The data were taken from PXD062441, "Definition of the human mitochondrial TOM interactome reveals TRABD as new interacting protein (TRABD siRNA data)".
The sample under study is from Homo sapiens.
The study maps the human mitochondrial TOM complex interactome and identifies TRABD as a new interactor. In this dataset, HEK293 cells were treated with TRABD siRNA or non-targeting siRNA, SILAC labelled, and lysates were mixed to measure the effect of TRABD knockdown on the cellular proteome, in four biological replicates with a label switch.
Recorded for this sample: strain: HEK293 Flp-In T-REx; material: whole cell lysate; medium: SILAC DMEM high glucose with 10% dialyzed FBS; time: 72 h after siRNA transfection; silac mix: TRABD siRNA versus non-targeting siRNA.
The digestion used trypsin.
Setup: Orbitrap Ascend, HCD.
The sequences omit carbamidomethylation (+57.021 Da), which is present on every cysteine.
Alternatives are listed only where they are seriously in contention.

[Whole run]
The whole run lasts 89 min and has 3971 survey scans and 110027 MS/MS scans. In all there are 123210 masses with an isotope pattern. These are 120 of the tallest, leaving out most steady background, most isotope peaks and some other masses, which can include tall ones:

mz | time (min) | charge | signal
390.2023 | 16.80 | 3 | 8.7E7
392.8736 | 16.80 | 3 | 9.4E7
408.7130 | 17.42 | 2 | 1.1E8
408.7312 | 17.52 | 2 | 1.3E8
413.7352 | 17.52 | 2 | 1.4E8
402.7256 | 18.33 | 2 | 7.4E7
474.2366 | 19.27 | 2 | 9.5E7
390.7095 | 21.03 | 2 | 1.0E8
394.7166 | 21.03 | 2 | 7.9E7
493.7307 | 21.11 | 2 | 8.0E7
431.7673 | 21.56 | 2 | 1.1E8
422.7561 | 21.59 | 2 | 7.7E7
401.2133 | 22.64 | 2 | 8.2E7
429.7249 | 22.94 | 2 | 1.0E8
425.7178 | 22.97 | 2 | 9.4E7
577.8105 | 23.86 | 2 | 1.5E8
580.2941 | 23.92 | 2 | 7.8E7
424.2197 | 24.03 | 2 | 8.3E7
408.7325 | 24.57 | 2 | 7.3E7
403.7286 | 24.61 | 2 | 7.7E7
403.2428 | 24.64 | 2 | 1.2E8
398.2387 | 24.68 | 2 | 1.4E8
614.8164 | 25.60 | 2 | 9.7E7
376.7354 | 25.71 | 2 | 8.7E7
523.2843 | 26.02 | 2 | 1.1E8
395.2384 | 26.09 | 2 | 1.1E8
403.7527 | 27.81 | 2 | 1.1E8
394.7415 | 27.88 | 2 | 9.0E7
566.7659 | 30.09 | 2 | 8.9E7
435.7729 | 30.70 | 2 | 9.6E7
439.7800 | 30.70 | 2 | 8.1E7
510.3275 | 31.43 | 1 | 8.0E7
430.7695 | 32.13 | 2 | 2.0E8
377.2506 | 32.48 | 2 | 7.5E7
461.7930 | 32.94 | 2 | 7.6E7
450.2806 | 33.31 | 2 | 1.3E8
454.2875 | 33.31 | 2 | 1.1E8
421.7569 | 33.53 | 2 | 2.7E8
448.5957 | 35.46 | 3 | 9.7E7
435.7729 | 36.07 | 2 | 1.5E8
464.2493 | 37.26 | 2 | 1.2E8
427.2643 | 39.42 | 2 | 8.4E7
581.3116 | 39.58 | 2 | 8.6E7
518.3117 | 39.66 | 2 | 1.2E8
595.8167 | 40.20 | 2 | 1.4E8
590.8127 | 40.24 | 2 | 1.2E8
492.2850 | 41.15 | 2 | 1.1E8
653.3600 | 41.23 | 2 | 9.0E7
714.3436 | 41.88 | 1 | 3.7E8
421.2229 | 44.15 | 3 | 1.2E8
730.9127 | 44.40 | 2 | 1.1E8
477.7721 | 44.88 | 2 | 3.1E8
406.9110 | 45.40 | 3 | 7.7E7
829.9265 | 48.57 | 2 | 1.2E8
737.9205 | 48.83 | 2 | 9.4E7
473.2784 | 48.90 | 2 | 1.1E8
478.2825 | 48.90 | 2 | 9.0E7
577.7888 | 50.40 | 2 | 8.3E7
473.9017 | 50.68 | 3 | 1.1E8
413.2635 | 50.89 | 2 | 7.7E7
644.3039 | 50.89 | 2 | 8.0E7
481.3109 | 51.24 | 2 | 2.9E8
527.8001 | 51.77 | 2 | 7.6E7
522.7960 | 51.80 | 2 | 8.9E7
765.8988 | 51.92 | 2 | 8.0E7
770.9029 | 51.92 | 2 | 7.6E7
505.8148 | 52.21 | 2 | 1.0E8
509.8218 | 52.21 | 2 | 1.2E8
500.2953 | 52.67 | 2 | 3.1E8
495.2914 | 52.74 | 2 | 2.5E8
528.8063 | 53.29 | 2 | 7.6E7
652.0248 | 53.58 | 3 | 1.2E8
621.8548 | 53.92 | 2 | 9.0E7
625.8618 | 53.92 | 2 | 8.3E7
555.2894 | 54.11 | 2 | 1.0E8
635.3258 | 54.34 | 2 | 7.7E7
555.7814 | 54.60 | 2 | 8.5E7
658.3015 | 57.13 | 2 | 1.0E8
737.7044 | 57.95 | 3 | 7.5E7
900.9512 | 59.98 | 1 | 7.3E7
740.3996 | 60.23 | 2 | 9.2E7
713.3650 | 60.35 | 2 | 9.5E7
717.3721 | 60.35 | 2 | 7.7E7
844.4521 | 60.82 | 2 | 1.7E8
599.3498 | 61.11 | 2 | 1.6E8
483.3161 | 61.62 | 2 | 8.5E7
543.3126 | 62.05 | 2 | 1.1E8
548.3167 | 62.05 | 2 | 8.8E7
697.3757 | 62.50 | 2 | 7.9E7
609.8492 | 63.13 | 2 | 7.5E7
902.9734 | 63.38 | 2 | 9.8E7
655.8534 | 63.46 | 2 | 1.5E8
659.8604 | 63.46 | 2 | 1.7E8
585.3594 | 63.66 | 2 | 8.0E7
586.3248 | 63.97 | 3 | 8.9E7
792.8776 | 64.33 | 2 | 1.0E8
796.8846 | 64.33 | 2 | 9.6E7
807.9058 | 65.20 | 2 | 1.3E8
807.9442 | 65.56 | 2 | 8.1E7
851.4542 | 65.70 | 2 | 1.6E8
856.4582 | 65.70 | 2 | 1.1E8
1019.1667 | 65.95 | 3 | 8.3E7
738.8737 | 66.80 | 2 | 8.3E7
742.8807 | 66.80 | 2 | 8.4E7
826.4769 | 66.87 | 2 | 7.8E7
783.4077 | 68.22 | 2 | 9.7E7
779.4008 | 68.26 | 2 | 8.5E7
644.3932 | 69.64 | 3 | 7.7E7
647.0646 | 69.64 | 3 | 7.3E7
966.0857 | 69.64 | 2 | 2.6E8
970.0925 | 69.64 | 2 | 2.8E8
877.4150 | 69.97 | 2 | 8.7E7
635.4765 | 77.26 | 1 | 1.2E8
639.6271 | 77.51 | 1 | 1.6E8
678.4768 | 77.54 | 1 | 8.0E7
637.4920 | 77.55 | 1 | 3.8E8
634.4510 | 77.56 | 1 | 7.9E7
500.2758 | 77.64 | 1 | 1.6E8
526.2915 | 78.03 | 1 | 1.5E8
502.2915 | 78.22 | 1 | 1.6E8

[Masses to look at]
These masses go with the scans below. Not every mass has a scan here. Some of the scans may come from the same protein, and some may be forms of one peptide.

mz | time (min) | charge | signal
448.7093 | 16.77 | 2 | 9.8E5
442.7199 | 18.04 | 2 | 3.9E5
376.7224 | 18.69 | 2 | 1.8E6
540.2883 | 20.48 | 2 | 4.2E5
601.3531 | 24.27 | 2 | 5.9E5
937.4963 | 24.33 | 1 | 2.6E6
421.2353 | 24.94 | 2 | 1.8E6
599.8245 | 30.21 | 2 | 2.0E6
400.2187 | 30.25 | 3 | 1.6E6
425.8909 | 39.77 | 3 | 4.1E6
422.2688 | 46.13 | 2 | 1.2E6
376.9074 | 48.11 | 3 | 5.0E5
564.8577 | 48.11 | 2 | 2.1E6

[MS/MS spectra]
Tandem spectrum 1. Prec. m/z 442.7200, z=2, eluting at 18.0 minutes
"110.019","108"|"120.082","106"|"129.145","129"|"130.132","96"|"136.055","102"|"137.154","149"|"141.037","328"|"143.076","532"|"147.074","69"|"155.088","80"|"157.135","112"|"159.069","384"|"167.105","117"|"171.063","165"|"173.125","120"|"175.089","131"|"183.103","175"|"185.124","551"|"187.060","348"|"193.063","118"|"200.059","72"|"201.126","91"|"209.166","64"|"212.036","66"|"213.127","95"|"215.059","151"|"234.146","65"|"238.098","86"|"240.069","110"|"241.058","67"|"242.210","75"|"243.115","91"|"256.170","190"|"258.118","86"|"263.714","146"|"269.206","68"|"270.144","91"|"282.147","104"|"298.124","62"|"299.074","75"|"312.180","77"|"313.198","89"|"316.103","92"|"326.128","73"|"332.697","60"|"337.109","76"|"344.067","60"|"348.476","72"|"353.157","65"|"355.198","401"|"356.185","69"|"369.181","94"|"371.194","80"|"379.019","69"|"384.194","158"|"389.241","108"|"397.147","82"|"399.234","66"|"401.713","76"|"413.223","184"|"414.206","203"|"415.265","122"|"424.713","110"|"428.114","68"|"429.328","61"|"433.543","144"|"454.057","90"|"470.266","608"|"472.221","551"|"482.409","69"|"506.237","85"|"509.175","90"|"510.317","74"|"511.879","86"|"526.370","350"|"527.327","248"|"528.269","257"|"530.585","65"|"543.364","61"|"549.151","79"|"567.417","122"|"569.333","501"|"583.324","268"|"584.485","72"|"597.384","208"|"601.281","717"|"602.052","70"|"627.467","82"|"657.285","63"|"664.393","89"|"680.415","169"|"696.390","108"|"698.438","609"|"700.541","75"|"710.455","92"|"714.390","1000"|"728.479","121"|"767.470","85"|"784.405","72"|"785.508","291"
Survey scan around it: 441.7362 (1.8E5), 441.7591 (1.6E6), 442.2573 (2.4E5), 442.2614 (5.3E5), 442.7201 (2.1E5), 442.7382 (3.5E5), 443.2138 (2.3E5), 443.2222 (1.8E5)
Sequence: GEEVDVAR(+10.01), 75%
Source protein: N(G),N(G)-dimethylarginine dimethylaminohydrolase 1 (DDAH1, O94760), if the peptide is right
Identified fragments: y(1) = 185.124, y(2) = 256.170, b(3) = 316.103, y(7)^2 = 414.206, y(4) = 470.266, y(5) = 569.333

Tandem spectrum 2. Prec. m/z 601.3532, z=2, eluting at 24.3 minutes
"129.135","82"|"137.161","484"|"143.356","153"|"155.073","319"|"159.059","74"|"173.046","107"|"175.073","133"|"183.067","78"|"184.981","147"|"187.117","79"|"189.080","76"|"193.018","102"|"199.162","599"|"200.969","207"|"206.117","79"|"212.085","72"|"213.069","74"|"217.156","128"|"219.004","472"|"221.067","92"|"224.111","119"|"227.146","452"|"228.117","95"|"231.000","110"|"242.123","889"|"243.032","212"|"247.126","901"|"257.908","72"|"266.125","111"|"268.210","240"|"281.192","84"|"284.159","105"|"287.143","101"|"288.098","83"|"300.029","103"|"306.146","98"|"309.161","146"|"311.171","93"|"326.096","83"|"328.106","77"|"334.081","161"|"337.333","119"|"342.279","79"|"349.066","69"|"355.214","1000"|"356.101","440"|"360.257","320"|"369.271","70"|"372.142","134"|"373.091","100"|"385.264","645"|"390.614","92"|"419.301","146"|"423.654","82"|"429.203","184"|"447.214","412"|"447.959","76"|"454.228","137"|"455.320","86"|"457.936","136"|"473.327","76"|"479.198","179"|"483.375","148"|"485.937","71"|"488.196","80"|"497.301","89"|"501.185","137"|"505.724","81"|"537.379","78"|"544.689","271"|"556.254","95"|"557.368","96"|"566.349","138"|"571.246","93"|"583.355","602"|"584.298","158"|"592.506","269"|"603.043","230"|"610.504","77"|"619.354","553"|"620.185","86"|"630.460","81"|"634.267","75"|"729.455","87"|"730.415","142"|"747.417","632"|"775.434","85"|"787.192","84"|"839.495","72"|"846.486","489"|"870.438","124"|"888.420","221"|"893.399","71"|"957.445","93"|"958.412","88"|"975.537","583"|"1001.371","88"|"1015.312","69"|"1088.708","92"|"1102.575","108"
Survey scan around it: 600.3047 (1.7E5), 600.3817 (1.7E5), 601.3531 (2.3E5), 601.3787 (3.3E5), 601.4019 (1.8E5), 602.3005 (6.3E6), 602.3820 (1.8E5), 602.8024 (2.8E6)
Sequence: LLEVQGSR(+10.01)PGK(+8.01), 55%
Source protein: Serine/threonine-protein phosphatase PP1-alpha catalytic subunit (PPP1CA, P62136), if the peptide is right
Identified fragments: b(5) = 583.355, y(6) = 619.354, y(7)-NH3 = 730.415, y(7) = 747.417, y(8) = 846.486, y(9) = 975.537

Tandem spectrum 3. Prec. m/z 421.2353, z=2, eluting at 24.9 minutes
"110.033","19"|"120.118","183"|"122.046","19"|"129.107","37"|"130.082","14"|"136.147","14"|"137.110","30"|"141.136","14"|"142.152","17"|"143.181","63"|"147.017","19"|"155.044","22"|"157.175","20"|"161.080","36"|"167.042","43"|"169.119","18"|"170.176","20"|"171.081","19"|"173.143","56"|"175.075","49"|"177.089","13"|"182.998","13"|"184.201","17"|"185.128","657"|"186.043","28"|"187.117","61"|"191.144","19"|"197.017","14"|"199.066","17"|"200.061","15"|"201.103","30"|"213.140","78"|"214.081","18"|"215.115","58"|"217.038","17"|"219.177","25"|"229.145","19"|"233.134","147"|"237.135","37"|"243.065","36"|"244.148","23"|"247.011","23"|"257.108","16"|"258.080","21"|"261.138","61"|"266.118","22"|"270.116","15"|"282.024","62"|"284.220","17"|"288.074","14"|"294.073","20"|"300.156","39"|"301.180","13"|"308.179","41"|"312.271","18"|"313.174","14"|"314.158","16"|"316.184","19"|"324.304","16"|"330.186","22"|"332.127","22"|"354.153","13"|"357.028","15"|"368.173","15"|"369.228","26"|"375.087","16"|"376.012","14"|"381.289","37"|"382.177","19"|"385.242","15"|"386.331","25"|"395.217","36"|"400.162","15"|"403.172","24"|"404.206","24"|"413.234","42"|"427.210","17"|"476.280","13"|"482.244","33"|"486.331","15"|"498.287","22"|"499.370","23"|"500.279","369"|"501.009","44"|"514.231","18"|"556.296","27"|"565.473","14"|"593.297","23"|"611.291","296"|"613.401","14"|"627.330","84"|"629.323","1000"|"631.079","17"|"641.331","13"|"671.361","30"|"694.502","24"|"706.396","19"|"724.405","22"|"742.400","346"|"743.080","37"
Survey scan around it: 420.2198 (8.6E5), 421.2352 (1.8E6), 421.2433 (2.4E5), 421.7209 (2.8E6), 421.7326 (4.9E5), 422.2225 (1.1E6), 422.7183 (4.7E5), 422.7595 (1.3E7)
Sequence: VLESLDR(+10.01), 99%
Source protein: BRI3-binding protein (BRI3BP, Q8WY22)
Identified fragments: y(1) = 185.128, y(2) = 300.156, y(3)-H2O = 395.217, y(3) = 413.234, y(4)-H2O = 482.244, y(4) = 500.279, y(5)-H2O = 611.291, y(5) = 629.323, y(6)-H2O = 724.405, y(6) = 742.400

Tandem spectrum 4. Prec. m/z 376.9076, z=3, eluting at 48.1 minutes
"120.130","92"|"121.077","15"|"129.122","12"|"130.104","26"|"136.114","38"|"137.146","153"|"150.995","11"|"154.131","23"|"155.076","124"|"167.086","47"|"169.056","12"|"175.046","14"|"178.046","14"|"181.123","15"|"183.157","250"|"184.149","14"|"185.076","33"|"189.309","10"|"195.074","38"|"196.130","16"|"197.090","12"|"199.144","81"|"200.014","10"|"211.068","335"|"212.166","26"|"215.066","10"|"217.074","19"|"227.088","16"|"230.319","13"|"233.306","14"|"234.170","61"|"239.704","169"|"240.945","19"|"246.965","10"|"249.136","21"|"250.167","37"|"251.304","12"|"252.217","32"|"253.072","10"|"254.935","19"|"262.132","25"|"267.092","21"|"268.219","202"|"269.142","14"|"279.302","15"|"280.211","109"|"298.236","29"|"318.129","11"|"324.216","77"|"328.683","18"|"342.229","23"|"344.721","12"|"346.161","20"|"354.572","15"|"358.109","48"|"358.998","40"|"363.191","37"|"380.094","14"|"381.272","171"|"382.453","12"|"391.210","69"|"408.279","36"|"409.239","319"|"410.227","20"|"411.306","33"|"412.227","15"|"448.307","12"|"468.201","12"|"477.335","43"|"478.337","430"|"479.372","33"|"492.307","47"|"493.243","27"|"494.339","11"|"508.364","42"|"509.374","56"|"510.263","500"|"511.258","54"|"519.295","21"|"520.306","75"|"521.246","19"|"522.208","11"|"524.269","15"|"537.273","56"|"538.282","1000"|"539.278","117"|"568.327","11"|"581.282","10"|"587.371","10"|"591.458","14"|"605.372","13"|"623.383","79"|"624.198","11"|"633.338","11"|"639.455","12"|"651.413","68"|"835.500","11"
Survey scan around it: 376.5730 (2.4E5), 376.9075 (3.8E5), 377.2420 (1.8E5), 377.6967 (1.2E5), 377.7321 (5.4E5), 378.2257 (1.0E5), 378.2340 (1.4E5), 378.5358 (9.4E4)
Sequence: R(+10.01)LEEIPLIK(+8.01), 95%
Source protein: Eukaryotic translation initiation factor 3 subunit A (EIF3A, Q14152)
Identified fragments: y(2) = 268.219, b(2) = 280.211, b(3) = 409.239, y(4) = 478.337, b(4)-NH3 = 521.246, b(4) = 538.282, b(4) isotope = 539.278, b(5)-H2O = 633.338

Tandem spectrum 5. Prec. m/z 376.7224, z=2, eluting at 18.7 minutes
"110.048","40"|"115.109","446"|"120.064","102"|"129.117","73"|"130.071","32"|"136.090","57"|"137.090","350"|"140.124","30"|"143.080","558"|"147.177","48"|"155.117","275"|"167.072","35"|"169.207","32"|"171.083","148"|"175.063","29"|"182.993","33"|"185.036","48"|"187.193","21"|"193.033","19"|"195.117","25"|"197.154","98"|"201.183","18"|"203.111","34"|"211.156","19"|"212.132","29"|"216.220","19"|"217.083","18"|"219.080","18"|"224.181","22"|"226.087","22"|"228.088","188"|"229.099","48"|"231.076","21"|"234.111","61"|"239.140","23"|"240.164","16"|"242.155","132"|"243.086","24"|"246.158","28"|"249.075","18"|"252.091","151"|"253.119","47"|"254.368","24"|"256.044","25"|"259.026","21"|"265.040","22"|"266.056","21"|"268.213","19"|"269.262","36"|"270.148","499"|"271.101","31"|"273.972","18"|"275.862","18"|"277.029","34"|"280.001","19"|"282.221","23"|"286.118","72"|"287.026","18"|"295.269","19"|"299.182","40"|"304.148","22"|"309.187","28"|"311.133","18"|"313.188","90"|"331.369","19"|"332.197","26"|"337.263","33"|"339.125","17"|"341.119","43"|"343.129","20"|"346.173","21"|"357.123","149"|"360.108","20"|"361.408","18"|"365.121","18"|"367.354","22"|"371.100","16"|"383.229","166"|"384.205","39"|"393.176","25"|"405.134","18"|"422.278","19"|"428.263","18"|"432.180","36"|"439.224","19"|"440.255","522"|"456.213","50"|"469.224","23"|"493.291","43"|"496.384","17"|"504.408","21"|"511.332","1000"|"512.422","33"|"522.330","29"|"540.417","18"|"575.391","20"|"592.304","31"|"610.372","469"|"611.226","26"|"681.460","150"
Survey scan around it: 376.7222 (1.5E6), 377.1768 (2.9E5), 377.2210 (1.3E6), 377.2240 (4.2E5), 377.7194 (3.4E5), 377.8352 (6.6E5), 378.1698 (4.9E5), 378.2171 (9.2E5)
Sequence: AAVAGLDK(+8.01), 99%
Source protein: Trifunctional purine biosynthetic protein adenosine-3 (GART, P22102)
Identified fragments: b(2) = 143.080, b(3) = 242.155, y(2)-NH3 = 253.119, y(2) = 270.148, b(4) = 313.188, y(7)-H2O^2 = 332.197, y(3) = 383.229, y(4) = 440.255, y(5)-H2O = 493.291, y(6) = 610.372

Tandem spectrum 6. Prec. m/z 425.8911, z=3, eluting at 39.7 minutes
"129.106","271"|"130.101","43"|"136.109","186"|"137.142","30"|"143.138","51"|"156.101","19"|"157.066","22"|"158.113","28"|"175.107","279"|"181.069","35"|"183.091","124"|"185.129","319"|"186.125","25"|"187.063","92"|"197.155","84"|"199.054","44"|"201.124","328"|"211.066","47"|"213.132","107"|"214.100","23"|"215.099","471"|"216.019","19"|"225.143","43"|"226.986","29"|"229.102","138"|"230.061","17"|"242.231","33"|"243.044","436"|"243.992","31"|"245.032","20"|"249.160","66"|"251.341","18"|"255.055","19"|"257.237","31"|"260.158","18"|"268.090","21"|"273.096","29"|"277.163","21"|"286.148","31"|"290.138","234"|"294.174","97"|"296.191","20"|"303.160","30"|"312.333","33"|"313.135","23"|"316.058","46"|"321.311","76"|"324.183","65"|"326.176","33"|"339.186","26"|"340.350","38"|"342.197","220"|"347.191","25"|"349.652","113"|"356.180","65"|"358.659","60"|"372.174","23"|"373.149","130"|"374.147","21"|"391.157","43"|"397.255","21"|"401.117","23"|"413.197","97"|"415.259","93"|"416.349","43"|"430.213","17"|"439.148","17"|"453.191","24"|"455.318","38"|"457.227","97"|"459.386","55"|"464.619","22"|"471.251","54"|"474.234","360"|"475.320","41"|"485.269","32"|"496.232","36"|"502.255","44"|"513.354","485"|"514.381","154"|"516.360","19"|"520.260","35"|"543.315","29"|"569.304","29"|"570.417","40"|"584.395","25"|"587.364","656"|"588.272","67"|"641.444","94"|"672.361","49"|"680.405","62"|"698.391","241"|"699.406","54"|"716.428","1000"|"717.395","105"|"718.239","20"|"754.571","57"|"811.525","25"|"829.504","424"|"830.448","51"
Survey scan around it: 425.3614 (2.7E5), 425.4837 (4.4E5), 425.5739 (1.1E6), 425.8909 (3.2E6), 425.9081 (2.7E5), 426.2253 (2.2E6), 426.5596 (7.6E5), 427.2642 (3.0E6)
Sequence: EVIDMELSALR, 90%
Source protein: E3 ubiquitin-protein ligase RNF213 (RNF213, Q63HN8)
Identified fragments: a(2) = 201.124, b(3)-H2O = 324.183, b(3) = 342.197, b(4) = 457.227, b(5) = 588.272

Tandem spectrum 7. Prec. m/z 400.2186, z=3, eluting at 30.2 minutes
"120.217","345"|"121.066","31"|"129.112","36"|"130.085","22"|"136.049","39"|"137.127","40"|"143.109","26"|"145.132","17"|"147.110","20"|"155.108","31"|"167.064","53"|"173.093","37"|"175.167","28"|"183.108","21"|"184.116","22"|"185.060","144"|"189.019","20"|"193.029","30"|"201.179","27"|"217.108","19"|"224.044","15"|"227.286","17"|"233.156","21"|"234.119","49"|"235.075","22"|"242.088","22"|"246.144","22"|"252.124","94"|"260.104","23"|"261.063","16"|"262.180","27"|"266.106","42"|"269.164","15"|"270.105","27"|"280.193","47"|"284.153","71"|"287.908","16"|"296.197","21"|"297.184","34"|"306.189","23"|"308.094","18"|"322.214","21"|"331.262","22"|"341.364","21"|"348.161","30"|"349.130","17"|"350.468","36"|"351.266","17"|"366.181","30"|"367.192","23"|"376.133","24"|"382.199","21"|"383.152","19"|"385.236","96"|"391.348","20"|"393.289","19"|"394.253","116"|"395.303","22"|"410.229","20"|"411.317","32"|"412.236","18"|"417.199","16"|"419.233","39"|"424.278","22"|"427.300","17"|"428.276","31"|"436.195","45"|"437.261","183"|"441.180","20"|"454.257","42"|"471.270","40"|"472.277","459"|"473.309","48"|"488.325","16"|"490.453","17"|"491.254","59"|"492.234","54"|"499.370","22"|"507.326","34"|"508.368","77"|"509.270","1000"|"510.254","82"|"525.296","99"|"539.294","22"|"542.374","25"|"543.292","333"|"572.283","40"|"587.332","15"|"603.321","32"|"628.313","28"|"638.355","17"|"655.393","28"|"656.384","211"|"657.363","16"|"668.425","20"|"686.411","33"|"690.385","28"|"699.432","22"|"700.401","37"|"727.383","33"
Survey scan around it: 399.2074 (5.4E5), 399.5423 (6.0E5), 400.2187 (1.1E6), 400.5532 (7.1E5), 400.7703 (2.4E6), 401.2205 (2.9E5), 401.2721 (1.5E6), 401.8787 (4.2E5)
Sequence: R(+10.01)LNDFASTVR(+10.01), 98%
Source protein: Cytochrome c oxidase subunit 5A, mitochondrial (COX5A, P20674)
Identified fragments: y(3)-H2O^2 = 184.116, b(2)-H2O = 262.180, b(2) = 280.193, y(3) = 385.236, b(3) = 394.253, y(4)-H2O = 454.257, y(4) = 472.277, b(4)-H2O = 491.254, b(4)-NH3 = 492.234, b(4) = 509.270, y(5)-H2O = 525.296, y(5) = 543.292, y(6) = 690.385, b(6) = 727.383

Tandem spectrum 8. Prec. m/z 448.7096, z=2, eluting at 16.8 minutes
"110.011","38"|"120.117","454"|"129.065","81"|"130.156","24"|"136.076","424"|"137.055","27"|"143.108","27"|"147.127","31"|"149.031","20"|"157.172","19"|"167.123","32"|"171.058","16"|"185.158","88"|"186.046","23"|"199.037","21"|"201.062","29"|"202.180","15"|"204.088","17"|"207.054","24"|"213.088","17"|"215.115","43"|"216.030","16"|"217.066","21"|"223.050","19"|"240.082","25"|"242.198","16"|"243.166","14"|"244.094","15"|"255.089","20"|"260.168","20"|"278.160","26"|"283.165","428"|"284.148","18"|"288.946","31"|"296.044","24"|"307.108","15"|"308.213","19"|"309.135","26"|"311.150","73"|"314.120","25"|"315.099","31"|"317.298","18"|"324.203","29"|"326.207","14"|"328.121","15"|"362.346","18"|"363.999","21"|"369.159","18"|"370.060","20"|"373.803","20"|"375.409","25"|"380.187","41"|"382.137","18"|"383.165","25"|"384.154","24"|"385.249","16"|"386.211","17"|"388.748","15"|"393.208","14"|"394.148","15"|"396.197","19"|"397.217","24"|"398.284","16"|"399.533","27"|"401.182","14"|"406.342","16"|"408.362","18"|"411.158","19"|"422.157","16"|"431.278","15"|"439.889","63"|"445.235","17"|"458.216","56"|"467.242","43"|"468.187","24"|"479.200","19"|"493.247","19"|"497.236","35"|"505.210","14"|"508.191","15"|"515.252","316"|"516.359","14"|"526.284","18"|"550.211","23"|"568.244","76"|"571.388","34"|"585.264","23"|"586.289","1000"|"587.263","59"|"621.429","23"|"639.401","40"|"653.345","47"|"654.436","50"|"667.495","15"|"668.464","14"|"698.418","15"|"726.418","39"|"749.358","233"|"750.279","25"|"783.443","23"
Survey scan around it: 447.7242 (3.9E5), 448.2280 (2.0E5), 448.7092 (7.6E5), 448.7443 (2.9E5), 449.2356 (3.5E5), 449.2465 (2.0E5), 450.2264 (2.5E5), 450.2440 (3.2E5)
Sequence: FYAGGSER(+10.01), 99%
Source protein: NSFL1 cofactor p47 (NSFL1C, Q9UNZ2)
Identified fragments: int AG = 129.065, immonium Y = 136.076, b(2) = 311.150, y(5)-H2O = 497.236, y(5) = 515.252, y(6) = 586.289, y(7) = 749.358

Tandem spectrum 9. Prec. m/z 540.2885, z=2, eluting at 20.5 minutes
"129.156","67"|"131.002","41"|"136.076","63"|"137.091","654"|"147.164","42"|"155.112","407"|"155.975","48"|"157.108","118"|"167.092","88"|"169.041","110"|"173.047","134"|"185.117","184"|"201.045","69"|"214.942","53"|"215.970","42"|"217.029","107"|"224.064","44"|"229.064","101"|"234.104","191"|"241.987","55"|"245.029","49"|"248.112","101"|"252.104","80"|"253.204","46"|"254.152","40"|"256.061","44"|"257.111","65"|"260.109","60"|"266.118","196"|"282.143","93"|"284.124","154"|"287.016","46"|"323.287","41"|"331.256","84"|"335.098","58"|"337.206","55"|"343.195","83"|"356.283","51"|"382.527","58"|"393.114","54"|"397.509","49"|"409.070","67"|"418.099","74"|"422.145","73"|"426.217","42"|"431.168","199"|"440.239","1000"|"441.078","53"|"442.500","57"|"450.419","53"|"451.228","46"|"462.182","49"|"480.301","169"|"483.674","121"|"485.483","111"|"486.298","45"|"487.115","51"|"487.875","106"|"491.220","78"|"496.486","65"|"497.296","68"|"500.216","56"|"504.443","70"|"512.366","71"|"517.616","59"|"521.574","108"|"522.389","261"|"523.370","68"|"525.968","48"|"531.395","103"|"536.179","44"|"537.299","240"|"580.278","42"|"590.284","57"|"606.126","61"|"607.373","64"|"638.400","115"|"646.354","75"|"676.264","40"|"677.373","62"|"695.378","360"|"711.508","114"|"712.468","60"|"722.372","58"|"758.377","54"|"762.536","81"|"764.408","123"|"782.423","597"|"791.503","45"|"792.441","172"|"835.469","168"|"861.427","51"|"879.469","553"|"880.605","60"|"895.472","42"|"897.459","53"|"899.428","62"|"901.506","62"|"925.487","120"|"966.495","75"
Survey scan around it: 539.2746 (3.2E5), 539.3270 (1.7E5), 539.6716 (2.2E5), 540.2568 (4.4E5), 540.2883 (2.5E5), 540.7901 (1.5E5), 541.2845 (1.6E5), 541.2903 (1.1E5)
Sequence: LSPSGTGPTPR(+10.01), 99%
Source protein: Kelch domain-containing protein 4 (KLHDC4, Q8TBB5)
Identified fragments: y(9)^2 = 440.239, y(4) = 480.301, y(5) = 537.299, y(7)-H2O = 677.373, y(7) = 695.378, y(8)-H2O = 764.408, y(8) = 782.423, y(9)-H2O = 861.427, y(9) = 879.469, b(10) = 895.472, y(10) = 966.495

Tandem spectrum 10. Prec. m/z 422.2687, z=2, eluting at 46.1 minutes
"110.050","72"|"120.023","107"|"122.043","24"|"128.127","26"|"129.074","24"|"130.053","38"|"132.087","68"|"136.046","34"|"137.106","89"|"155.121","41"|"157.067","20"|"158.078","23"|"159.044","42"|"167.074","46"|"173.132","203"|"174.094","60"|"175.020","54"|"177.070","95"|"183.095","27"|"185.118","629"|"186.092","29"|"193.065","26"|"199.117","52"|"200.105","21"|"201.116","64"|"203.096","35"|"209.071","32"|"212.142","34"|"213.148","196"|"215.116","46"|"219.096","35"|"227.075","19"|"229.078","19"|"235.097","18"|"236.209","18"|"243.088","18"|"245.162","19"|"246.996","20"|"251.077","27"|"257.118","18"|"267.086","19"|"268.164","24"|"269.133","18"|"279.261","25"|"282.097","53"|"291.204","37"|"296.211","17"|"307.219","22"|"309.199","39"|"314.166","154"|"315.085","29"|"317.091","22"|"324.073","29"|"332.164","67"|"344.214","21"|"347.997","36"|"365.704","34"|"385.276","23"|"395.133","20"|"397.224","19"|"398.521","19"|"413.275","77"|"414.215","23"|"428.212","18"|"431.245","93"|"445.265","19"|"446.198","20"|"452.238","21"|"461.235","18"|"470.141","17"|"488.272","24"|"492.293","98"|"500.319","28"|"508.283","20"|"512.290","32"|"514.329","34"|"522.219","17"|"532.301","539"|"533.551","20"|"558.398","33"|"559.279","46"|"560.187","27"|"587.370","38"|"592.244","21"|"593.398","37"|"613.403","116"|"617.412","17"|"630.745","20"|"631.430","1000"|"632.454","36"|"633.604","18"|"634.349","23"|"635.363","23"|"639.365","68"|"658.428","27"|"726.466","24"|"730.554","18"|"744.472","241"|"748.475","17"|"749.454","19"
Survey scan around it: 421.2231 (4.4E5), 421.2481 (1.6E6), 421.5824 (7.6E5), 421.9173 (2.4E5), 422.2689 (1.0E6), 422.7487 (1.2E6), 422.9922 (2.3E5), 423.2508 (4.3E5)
Sequence: VLVTVFR(+10.01), 55%
Source protein: Elongator complex protein 1 (ELP1, O95163), if the peptide is right
Identified fragments: a(4) = 385.276, b(4) = 413.275, y(4) = 532.301, y(6)-H2O = 726.466, y(6) = 744.472

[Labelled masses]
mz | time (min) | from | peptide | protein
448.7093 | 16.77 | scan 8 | FYAGGSER(+10.01) | NSFL1C
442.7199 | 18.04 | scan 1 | GEEVDVAR(+10.01) (uncertain) | DDAH1, if the peptide is right
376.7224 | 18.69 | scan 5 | AAVAGLDK(+8.01) | GART
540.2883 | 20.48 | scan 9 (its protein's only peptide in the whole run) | LSPSGTGPTPR(+10.01) | KLHDC4 (rests on one peptide)
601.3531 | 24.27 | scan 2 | LLEVQGSR(+10.01)PGK(+8.01) (uncertain) | PPP1CA, if the peptide is right
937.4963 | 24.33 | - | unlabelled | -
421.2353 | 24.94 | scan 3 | VLESLDR(+10.01) | BRI3BP
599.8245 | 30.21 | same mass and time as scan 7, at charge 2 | R(+10.01)LNDFASTVR(+10.01) | COX5A
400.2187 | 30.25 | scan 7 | R(+10.01)LNDFASTVR(+10.01) | COX5A
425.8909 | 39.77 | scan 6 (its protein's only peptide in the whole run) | EVIDMELSALR | RNF213 (rests on one peptide)
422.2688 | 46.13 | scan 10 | VLVTVFR(+10.01) (uncertain) | ELP1, if the peptide is right
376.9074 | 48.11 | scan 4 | R(+10.01)LEEIPLIK(+8.01) | EIF3A
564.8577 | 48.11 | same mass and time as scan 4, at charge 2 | R(+10.01)LEEIPLIK(+8.01) | EIF3A